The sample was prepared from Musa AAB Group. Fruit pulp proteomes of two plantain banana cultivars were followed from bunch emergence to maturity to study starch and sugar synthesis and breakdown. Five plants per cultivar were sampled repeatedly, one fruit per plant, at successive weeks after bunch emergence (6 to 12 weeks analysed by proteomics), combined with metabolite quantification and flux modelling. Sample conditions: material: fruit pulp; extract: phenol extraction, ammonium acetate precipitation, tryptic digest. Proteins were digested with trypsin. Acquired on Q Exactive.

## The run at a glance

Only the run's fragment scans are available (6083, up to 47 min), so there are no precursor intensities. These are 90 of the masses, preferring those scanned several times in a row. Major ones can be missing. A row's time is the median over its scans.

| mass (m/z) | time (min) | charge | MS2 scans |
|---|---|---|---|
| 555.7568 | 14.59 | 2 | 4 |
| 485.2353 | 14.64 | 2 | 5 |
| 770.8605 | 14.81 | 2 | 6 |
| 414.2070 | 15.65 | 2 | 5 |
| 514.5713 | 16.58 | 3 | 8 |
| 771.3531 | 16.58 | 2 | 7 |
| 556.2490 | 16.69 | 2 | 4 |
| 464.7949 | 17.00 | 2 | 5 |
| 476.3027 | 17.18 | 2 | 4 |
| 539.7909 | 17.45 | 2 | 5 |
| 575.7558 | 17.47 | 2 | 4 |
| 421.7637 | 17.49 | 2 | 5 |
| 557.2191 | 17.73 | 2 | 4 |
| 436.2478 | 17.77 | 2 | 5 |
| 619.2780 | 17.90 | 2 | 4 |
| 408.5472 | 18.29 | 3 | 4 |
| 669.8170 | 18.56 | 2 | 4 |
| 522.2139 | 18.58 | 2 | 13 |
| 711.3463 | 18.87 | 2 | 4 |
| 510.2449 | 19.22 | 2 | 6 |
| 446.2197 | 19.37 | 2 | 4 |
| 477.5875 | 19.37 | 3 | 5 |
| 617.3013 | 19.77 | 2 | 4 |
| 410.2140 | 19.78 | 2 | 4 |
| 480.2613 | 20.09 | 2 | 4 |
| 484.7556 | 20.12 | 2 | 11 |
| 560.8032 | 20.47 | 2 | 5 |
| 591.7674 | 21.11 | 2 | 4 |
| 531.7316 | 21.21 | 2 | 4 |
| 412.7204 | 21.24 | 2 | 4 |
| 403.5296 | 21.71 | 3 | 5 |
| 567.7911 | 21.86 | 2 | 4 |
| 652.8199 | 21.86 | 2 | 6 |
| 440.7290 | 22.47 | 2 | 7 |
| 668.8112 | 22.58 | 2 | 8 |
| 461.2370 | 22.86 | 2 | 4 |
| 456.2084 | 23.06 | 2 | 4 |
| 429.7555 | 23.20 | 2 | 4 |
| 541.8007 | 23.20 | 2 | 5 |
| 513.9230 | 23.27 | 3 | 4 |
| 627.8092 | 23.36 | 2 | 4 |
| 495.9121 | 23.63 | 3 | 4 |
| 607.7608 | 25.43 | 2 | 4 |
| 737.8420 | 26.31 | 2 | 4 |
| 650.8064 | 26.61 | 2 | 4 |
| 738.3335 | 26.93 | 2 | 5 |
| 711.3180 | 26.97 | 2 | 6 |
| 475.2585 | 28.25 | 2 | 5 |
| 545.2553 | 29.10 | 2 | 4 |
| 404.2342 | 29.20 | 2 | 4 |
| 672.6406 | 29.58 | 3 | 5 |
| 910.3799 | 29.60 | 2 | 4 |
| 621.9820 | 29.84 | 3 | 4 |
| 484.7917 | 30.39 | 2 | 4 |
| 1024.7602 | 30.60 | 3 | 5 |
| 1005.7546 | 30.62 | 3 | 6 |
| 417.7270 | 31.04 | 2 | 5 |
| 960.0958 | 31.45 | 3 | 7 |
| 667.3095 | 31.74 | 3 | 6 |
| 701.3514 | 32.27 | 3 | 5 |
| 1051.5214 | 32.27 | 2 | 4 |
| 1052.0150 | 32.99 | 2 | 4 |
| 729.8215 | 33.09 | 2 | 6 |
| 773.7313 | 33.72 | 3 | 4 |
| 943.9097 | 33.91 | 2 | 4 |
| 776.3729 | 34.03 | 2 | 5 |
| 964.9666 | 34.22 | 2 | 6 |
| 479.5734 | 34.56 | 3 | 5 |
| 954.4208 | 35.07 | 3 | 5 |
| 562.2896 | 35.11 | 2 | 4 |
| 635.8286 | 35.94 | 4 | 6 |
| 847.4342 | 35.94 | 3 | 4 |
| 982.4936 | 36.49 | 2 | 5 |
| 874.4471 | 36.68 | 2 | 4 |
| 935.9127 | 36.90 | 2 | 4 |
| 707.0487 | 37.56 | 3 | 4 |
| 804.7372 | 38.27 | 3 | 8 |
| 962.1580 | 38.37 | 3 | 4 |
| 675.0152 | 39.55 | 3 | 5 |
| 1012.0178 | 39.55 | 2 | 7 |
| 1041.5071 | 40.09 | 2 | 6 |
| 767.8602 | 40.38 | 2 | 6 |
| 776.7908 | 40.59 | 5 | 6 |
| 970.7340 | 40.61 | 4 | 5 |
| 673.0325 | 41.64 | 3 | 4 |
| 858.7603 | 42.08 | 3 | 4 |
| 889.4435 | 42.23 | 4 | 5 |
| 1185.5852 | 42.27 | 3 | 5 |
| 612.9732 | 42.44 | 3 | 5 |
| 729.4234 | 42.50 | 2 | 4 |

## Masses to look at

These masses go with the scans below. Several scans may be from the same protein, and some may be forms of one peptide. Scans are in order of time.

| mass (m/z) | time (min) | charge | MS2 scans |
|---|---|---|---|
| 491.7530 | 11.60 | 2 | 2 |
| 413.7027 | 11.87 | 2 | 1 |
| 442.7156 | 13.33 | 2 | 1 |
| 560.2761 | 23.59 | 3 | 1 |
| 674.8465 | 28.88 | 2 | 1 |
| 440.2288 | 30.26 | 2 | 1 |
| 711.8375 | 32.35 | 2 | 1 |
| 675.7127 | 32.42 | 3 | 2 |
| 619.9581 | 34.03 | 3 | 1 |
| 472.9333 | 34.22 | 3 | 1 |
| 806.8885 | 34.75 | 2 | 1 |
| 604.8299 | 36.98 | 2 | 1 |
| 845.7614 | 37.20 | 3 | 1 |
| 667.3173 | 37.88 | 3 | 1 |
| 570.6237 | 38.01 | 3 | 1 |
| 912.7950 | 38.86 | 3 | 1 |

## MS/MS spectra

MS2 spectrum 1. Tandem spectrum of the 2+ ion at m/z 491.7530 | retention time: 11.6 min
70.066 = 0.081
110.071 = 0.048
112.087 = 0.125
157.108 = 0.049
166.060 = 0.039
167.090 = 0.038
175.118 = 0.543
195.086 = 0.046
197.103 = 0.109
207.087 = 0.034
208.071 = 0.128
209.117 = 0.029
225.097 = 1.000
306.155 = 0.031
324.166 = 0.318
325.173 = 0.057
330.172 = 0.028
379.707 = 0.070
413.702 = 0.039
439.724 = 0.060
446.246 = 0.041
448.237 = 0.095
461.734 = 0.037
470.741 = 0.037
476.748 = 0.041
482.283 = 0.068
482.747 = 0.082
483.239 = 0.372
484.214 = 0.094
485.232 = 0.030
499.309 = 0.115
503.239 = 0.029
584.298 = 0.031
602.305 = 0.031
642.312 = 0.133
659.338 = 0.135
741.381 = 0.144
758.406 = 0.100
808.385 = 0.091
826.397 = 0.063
Fragment ions:
175.118 y1
499.309 y4
659.338 y5
330.172 y5(2+)
758.406 y6
379.707 y6(2+)
448.237 y7(2+)
225.097 b2
324.166 b3
808.385 b7
157.108 y1-H2O
482.283 y4-NH3
642.312 y5-NH3
741.381 y6-NH3
439.724 y7-NH3(2+)
207.087 b2-H2O
306.155 b3-H2O
197.103 a2
482.747 parent-H2O(2+)
483.239 parent-NH3(2+)
70.066 P immonium
110.071 H immonium
112.087 R-NH3 immonium
Sequences that fit:
#1 SHVC(+57.02)PARR, probability 99%
Source protein: chitinase (MUK42_07715, A0A9E7E8B4, Musa troglodytarum)

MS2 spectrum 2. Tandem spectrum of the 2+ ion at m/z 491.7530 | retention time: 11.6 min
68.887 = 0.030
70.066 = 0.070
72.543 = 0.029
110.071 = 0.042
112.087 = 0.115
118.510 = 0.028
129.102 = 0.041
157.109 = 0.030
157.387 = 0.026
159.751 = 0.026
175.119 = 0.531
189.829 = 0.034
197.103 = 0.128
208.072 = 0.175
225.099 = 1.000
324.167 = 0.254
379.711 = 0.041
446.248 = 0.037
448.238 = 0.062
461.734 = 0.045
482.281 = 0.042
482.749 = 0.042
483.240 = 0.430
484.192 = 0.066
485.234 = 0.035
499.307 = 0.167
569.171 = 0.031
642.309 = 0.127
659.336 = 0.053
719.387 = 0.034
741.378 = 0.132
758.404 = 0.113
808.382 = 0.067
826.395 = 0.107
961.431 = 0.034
Same precursor as scan 1 and at about the same time. Shared peaks include scan 1's b3, b7, y1, y4, y5, y6, y6(2+) and y7(2+).
Fragment ions:
175.119 y1
499.307 y4
659.336 y5
758.404 y6
379.711 y6(2+)
448.238 y7(2+)
225.099 b2
324.167 b3
484.192 b4
808.382 b7
157.109 y1-H2O
482.281 y4-NH3
642.309 y5-NH3
741.378 y6-NH3
197.103 a2
482.749 parent-H2O(2+)
483.240 parent-NH3(2+)
70.066 P immonium
110.071 H immonium
112.087 R-NH3 immonium
Sequences that fit:
#1 SHVC(+57.02)PARR, probability 99%
Source protein: chitinase (MUK42_07715, A0A9E7E8B4, Musa troglodytarum)

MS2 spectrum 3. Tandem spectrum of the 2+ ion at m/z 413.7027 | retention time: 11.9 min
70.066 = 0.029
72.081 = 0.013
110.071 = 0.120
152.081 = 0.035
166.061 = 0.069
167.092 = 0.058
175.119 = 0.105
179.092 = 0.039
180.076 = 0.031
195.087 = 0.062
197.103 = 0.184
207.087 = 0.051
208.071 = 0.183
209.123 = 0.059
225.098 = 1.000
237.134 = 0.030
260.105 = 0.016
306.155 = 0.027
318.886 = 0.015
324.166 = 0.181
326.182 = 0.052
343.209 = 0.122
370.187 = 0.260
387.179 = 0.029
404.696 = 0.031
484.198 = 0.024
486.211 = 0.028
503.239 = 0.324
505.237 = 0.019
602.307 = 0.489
Relative to scan 1, the neutral mass is about 156.10 Da lighter. The peaks in common include scan 1's b2, b3 and y1. Moved by the same mass, divided by the ion's charge: scan 1's y4 to 343.209 (y3 here), y5 to 503.239 (y4 here), y6 to 602.307 (y5 here), y7(2+) to 370.187 (y6(2+) here).
Fragment ions:
175.119 y1
343.209 y3
503.239 y4
602.307 y5
370.187 y6(2+)
225.098 b2
324.166 b3
484.198 b4
326.182 y3-NH3
486.211 y4-NH3
207.087 b2-H2O
306.155 b3-H2O
197.103 a2
404.696 parent-H2O(2+)
237.134 internal-HV
260.105 internal-VC(+57.02)
70.066 P immonium
72.081 V immonium
110.071 H immonium
Sequences that fit:
#1 SHVC(+57.02)PAR, probability 99%
Source protein: chitinase (MUK42_07715, A0A9E7E8B4, Musa troglodytarum)

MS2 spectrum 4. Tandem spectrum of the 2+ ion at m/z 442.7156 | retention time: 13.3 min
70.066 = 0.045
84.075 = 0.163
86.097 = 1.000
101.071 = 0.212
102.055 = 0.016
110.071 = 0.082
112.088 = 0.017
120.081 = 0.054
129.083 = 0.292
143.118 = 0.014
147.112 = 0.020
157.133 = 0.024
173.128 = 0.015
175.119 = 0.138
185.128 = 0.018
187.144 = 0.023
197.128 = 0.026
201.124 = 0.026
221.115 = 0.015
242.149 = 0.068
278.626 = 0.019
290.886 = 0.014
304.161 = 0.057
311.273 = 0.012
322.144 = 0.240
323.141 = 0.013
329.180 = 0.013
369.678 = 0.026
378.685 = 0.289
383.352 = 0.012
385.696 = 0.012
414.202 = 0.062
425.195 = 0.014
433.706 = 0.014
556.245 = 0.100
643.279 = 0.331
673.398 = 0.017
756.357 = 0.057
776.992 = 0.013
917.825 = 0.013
Fragment ions:
175.119 y1
304.161 y2
556.245 y4
278.626 y4(2+)
643.279 y5
322.144 y5(2+)
756.357 y6
378.685 y6(2+)
414.202 y7(2+)
242.149 b3
329.180 b4
369.678 y6-H2O(2+)
101.071 a2
433.706 parent-H2O(2+)
157.133 internal-AL-CO
173.128 internal-LS-CO
185.128 internal-AL
201.124 internal-LS
86.097 L/I immonium
102.055 E immonium
110.071 H immonium
112.088 R-NH3 immonium
Sequences that fit:
#1 GALSDHER, probability 99%
Source protein: ATP synthase subunit alpha (A0A804U5L0, Musa acuminata)

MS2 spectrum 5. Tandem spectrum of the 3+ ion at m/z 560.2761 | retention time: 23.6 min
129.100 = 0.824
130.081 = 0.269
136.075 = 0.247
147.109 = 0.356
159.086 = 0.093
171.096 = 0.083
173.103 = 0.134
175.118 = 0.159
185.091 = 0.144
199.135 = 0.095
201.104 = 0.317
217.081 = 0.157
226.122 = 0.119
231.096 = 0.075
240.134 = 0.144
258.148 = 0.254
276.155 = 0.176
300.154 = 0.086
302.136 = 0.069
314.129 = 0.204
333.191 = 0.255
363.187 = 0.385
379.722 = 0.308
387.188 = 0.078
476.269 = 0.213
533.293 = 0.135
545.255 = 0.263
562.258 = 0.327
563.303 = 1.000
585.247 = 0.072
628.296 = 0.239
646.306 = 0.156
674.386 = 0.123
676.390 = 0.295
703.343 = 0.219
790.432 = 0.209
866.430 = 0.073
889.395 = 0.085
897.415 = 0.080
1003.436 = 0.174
Fragment ions:
276.155 y2
363.187 y3
476.269 y4
563.303 y5
676.390 y6
790.432 y7
258.148 b2
387.188 b3
545.255 b5
646.306 b6
889.395 b8
1003.436 b9
240.134 b2-H2O
185.091 b3-H2O(2+)
628.296 b6-H2O
217.081 internal-ES
231.096 internal-TE
302.136 internal-ATE
Sequences that fit:
#1 KEESATENNLSLSEK, probability 99%
Source protein: (wild Malaysian banana) hypothetical protein (GSMUA_70930.1, A0A8D7FQY0, Musa acuminata)

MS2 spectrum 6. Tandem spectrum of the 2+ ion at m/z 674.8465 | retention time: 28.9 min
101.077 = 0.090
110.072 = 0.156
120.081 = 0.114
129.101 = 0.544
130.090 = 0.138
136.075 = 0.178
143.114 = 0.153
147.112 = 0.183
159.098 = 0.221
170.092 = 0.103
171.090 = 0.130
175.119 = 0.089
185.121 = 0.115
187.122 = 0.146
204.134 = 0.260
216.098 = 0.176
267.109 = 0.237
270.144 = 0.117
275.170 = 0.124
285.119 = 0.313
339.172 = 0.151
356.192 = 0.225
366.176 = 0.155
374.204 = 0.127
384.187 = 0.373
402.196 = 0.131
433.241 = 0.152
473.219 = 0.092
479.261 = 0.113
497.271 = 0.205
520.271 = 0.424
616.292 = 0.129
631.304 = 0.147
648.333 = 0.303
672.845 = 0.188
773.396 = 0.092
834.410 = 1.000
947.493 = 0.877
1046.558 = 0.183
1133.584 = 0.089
Fragment ions:
147.112 y1
204.134 y2
275.170 y3
433.241 y5
520.271 y6
648.333 y7
834.410 y8
947.493 y9
1046.558 y10
1133.584 y11
216.098 b3
402.196 b5
129.101 y1-H2O
631.304 y7-NH3
285.119 b4-H2O
384.187 b5-H2O
497.271 b6-H2O
374.204 a5
Sequences that fit:
#1 GGTSVLWQSGTAGK, probability 99%
Source protein: a variant or close relative of (wild Malaysian banana) hypothetical protein (GSMUA_283010.1, A0A804JAJ4, Musa acuminata)

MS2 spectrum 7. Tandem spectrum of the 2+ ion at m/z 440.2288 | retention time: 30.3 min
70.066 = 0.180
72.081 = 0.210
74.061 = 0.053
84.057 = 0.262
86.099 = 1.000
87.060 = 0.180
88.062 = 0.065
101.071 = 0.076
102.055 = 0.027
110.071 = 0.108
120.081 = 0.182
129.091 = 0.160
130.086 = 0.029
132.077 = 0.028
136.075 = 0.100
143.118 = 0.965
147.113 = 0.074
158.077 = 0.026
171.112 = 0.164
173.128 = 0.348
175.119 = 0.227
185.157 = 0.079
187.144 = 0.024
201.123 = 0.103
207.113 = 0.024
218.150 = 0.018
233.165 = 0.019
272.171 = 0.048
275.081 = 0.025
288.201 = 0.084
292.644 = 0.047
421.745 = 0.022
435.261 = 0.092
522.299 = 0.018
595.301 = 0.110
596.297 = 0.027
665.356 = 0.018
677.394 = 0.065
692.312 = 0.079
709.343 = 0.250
Fragment ions:
175.119 y1
288.201 y2
595.301 y4
709.343 y5
171.112 b2
692.312 y5-NH3
143.118 a2
275.081 internal-NC(+57.02)
120.081 F immonium
Sequences that fit:
#1 GLNC(+57.02)FLR, probability 95%
Source protein: (wild Malaysian banana) hypothetical protein (GSMUA_283010.1, A0A804JAJ4, Musa acuminata)

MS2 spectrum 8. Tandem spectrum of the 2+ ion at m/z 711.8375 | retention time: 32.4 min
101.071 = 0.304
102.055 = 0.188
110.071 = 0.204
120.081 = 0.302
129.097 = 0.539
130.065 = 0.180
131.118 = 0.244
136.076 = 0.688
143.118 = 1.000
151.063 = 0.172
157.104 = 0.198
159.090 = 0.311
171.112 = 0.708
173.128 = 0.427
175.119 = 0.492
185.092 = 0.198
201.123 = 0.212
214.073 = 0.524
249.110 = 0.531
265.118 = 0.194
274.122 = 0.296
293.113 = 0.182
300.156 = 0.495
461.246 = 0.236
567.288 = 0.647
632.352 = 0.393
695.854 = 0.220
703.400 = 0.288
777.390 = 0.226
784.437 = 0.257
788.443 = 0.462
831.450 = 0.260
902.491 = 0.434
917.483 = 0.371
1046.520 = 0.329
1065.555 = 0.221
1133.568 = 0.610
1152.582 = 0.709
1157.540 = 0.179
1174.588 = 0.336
Fragment ions:
175.119 y1
632.352 y5
788.443 y7
917.483 y8
1046.520 y9
1174.588 y10
185.092 b2-CH4SO
101.071 Q immonium
102.055 E immonium
159.090 W immonium
Sequences that fit:
#1 TM(+15.99)QEEGVASLWR, probability 99%
Source protein: ADP/ATP translocase (GSMUA_214470.1, A0A804IAZ3, Musa acuminata)

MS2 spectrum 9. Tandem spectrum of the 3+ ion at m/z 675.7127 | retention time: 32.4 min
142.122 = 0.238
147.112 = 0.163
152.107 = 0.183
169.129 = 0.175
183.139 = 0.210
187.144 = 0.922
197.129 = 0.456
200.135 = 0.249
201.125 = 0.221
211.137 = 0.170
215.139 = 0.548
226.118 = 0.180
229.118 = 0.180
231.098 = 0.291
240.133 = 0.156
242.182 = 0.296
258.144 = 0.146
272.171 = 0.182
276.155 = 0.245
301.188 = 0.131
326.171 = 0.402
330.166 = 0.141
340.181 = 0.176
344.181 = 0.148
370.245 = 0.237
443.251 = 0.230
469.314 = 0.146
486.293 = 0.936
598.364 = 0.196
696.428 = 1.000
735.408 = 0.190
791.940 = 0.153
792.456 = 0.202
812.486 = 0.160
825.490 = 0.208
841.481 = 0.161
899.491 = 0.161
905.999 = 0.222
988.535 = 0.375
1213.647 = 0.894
Fragment ions:
147.112 y1
276.155 y2
486.293 y4
696.428 y6
988.535 y8
1213.647 y10
735.408 y12(2+)
791.940 y13(2+)
841.481 y14(2+)
905.999 y15(2+)
215.139 b2
344.181 b3
443.251 b4
812.486 b7
258.144 y2-H2O
197.129 b2-H2O
326.171 b3-H2O
187.144 a2
201.125 internal-EV-CO
226.118 internal-QP
229.118 internal-EV
231.098 internal-TE
330.166 internal-TEV
370.245 internal-LKQ
469.314 internal-VLKQ
Sequences that fit:
#1 LTEVLKQPQYEPLPIEK, probability 99%
Source protein: ATP synthase subunit alpha (A0A804U5L0, Musa acuminata)

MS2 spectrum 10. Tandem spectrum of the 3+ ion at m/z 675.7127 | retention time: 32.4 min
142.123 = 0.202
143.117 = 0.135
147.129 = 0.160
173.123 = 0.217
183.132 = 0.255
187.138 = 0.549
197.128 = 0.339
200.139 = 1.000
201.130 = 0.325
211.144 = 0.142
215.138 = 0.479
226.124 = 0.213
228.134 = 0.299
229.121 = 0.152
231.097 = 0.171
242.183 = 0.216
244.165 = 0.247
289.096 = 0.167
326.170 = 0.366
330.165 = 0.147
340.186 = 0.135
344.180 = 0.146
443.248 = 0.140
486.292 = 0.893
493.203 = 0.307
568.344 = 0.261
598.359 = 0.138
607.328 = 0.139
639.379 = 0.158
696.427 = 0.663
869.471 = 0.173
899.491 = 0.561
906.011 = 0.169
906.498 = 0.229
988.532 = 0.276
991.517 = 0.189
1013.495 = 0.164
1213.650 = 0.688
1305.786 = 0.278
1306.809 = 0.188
The same precursor as scan 9 and at about the same time. Recurring here: that scan's b2, b3, b4, y4, y6, y8 and y10.
Fragment ions:
486.292 y4
696.427 y6
988.532 y8
1213.650 y10
607.328 y10(2+)
215.138 b2
344.180 b3
443.248 b4
197.128 b2-H2O
326.170 b3-H2O
330.165 internal-TEV
340.186 internal-EPL
Sequences that fit:
#1 LTEVLKQPQYEPLPIEK, probability 90%
Source protein: ATP synthase subunit alpha (A0A804U5L0, Musa acuminata)

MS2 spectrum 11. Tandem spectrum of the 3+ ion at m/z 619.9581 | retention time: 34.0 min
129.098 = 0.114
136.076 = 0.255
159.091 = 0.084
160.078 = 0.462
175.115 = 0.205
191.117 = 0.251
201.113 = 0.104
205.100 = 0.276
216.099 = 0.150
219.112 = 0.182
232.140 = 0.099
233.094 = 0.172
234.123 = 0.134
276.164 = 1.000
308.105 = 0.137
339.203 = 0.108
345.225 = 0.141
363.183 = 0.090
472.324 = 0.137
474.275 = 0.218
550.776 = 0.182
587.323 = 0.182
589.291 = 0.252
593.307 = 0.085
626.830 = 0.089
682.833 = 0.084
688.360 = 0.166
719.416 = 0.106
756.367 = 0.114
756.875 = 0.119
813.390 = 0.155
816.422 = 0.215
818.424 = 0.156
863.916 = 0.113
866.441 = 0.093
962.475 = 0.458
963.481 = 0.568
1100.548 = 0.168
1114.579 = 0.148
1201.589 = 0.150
Fragment ions:
232.140 y2
345.225 y3
474.275 y4
589.291 y5
688.360 y6
816.422 y7
963.481 y8
1100.548 y9
550.776 y9(2+)
1201.589 y10
682.833 y11(2+)
756.367 y12(2+)
813.390 y13(2+)
863.916 y14(2+)
233.094 b2
205.100 a2
216.099 internal-TN
136.076 Y immonium
756.875 y12(2+) 13C
Sequences that fit:
#1 MTNFYTHFQVDEIGR, probability 99%
Source protein: ATP synthase subunit alpha (A0A804U5L0, Musa acuminata)

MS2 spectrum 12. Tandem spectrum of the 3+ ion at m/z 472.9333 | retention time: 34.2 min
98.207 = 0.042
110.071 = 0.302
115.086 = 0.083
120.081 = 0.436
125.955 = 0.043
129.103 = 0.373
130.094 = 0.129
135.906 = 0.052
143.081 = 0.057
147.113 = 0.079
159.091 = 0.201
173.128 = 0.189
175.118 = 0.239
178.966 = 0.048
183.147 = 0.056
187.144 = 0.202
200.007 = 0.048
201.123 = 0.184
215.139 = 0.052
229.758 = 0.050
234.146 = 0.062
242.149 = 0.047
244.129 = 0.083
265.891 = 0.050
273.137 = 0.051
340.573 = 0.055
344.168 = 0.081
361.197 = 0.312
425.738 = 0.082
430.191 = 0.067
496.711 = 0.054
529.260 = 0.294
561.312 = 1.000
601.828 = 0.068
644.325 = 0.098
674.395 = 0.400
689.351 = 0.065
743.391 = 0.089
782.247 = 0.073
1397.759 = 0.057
Fragment ions:
175.118 y1
361.197 y2
561.312 y4
674.395 y5
601.828 y10(2+)
215.139 b2
644.325 b6
743.391 b7
344.168 y2-NH3
187.144 a2
173.128 internal-LS-CO
201.123 internal-LS
244.129 internal-KD
430.191 internal-KDEG
159.091 W immonium
Sequences that fit:
#1 TIKDEGVLSLWR, probability 99%
Source protein: a variant or close relative of ADP/ATP translocase (GSMUA_214470.1, A0A804IAZ3, Musa acuminata)

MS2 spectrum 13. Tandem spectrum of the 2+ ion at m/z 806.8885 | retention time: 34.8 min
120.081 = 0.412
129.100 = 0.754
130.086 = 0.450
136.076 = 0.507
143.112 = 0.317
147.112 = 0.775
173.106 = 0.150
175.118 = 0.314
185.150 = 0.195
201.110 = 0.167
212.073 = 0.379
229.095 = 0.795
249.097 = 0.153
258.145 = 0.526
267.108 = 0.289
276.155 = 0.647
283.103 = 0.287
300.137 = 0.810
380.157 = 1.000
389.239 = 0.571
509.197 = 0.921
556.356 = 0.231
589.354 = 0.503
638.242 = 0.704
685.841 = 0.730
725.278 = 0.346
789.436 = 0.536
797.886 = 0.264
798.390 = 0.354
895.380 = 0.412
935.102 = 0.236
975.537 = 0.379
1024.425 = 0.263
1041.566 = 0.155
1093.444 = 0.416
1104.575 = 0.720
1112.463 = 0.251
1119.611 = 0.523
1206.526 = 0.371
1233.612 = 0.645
Fragment ions:
147.112 y1
276.155 y2
389.239 y3
589.354 y5
789.436 y7
975.537 y9
1104.575 y10
1233.612 y11
685.841 y12(2+)
380.157 b3
509.197 b4
638.242 b5
725.278 b6
895.380 b8
1024.425 b9
130.086 y1-NH3
258.145 y2-H2O
1093.444 b10-H2O
1206.526 b11-H2O
797.886 parent-H2O(2+)
249.097 internal-EH-H2O
267.108 internal-EH
798.390 parent-H2O(2+) 13C
Sequences that fit:
#1 (+42.01)-AEHEESVAESLLEK, probability 99%
Source protein: Reticulon-like protein (GSMUA_120720.1, A0A8D7F639, Musa acuminata)

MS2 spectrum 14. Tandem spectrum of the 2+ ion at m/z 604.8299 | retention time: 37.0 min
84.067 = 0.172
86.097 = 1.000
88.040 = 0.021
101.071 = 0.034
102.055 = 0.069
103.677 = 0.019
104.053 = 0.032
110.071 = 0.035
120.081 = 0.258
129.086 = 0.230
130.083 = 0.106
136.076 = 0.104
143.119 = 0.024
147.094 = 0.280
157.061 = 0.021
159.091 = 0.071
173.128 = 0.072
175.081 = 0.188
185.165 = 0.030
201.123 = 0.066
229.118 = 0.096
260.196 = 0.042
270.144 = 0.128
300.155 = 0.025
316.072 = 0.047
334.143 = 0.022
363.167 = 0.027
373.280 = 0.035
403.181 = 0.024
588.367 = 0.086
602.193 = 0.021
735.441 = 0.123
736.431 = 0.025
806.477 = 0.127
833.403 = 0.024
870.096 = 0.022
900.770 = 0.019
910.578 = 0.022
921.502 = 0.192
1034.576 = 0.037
Fragment ions:
260.196 y2
373.280 y3
588.367 y5
735.441 y6
806.477 y7
921.502 y8
1034.576 y9
403.181 b4
157.061 b2-H2O
270.144 b3-H2O
173.128 internal-SL-CO
201.123 internal-SL
229.118 internal-LD
300.155 internal-LDA
363.167 internal-FSQ
86.097 L/I immonium
88.040 D immonium
101.071 Q immonium
120.081 F immonium
Sequences that fit:
#1 SSLDAFSQILK, probability 50%
#2 SSLDAFSQIIK, probability 50%
Leucine and isoleucine cannot be told apart here.
Source protein: ADP/ATP translocase (GSMUA_214470.1, A0A804IAZ3, Musa acuminata)

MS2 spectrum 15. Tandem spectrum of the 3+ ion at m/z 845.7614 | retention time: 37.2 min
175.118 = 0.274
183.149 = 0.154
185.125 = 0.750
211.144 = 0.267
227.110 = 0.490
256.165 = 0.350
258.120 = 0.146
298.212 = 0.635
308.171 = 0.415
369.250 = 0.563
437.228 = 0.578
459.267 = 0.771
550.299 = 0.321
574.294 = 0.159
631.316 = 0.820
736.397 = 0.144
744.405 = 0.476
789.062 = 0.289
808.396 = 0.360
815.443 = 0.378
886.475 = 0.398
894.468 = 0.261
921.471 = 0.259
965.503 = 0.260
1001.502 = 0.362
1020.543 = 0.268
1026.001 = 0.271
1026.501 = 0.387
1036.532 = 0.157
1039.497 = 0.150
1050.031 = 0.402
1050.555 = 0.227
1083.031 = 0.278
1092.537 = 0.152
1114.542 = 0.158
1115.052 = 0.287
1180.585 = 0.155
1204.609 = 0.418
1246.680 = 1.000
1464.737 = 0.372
Fragment ions: no ion series assigned
Sequences that fit: none found

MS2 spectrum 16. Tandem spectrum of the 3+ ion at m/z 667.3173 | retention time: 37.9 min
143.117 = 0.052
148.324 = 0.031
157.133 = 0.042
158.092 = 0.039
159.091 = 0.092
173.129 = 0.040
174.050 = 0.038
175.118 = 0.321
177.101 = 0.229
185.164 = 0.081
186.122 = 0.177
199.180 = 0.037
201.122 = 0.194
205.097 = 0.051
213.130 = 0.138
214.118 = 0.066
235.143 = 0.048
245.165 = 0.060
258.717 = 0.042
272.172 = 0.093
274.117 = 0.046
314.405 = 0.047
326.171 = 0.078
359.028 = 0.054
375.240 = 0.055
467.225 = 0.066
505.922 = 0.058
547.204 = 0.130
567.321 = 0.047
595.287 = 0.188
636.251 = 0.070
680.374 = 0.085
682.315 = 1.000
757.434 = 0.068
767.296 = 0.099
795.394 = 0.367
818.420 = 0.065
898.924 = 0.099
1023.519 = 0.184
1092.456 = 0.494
Fragment ions:
175.118 y1
467.225 y3
595.287 y4
682.315 y5
795.394 y6
1023.519 y8
818.420 y13(2+)
205.097 b2
636.251 b5
767.296 b6
1092.456 b9
158.092 y1-NH3
177.101 a2
173.129 internal-IS-CO
201.122 internal-IS
326.171 internal-PLD
Sequences that fit:
#1 GFC(+57.02)DRMPLDIISQYER, probability 99%
Source protein: ATP synthase subunit alpha (A0A804U5L0, Musa acuminata)

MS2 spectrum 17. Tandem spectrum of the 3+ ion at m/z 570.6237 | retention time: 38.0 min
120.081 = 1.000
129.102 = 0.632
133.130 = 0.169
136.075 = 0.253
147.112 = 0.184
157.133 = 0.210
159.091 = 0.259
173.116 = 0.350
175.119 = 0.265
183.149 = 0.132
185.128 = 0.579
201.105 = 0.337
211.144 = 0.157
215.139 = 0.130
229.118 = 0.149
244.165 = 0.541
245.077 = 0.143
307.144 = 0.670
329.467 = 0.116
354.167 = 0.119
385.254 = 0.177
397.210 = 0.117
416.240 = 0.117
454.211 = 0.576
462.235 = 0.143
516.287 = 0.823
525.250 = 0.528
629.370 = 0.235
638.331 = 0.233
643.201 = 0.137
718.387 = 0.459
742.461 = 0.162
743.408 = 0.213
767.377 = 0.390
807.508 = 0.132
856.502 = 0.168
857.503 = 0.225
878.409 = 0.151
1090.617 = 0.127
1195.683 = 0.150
Fragment ions:
147.112 y1
307.144 y2
454.211 y3
525.250 y4
638.331 y5
767.377 y6
743.408 b7
129.102 y1-H2O
878.409 y7-H2O
397.210 internal-DPIA
120.081 F immonium
Sequences that fit:
#1 FKDPIAAAEELAFC(+57.02)K, probability 99%
Source protein: (wild Malaysian banana) hypothetical protein (GSMUA_350410.1, A0A804K7Q1, Musa acuminata)

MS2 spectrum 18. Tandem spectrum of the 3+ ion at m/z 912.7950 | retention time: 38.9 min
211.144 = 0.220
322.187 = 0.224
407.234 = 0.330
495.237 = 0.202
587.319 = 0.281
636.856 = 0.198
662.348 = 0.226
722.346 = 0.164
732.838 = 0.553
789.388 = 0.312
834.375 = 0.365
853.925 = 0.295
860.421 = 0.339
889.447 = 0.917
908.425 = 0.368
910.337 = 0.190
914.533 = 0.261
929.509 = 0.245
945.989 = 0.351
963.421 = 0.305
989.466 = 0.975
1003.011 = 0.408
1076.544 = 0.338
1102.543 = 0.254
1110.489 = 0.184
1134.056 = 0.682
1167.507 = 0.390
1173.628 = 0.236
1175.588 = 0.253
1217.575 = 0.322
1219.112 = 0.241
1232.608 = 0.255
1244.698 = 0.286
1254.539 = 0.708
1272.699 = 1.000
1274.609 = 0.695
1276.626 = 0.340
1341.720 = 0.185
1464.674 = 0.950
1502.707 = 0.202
Fragment ions:
322.187 y2
722.346 y6
908.425 y7
1175.588 y10
1232.608 y11
1341.720 b13
Sequences that fit:
#1 YAAVLRPDGEVAVYGPAVWSTPDFR, probability 90%
Source protein: (wild Malaysian banana) hypothetical protein (GSMUA_283010.1, A0A804JAJ4, Musa acuminata)

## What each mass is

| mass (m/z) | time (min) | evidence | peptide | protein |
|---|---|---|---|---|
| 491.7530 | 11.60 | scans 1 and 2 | SHVC(+57.02)PARR | chitinase (A0A9E7E8B4) |
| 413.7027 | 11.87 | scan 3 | SHVC(+57.02)PAR | chitinase (A0A9E7E8B4) |
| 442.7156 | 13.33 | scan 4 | GALSDHER | ATP synthase subunit alpha (A0A804U5L0) |
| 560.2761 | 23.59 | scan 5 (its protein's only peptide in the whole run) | KEESATENNLSLSEK | (wild Malaysian banana) hypothetical protein (A0A8D7FQY0) (rests on one peptide) |
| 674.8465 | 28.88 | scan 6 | GGTSVLWQSGTAGK | a variant or close relative of (wild Malaysian banana) hypothetical protein (A0A804JAJ4) |
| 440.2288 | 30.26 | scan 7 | GLNC(+57.02)FLR | (wild Malaysian banana) hypothetical protein (A0A804JAJ4) |
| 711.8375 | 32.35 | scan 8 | TM(+15.99)QEEGVASLWR | ADP/ATP translocase (A0A804IAZ3) |
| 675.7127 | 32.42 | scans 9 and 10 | LTEVLKQPQYEPLPIEK | ATP synthase subunit alpha (A0A804U5L0) |
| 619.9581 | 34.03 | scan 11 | MTNFYTHFQVDEIGR | ATP synthase subunit alpha (A0A804U5L0) |
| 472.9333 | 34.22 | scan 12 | TIKDEGVLSLWR | a variant or close relative of ADP/ATP translocase (A0A804IAZ3) |
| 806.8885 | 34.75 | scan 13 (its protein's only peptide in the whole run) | (+42.01)-AEHEESVAESLLEK | Reticulon-like protein (A0A8D7F639) (rests on one peptide) |
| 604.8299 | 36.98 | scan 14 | SSLDAFSQILK (I or L uncertain) | ADP/ATP translocase (A0A804IAZ3) |
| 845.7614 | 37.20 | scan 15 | unknown | - |
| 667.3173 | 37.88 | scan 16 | GFC(+57.02)DRMPLDIISQYER | ATP synthase subunit alpha (A0A804U5L0) |
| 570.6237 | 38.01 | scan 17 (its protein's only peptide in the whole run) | FKDPIAAAEELAFC(+57.02)K | (wild Malaysian banana) hypothetical protein (A0A804K7Q1) (rests on one peptide) |
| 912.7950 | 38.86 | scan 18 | YAAVLRPDGEVAVYGPAVWSTPDFR | (wild Malaysian banana) hypothetical protein (A0A804JAJ4) |

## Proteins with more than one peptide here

- Scans 1, 2 and 3: 2 peptides of chitinase (MUK42_07715, A0A9E7E8B4, Musa troglodytarum). These scans cover residues 303-310 of its 323 residues.
- Scans 4, 9, 10, 11 and 16: 4 peptides of ATP synthase subunit alpha (A0A804U5L0, Musa acuminata). These scans cover residues 18-32, 121-128, 425-441 and 452-467 of its 508 residues.
- Scans 6, 7 and 18: 3 peptides of (wild Malaysian banana) hypothetical protein (GSMUA_283010.1, A0A804JAJ4, Musa acuminata) or of its close relatives.
- Scans 8, 12 and 14: 3 peptides of ADP/ATP translocase (GSMUA_214470.1, A0A804IAZ3, Musa acuminata) or of its close relatives.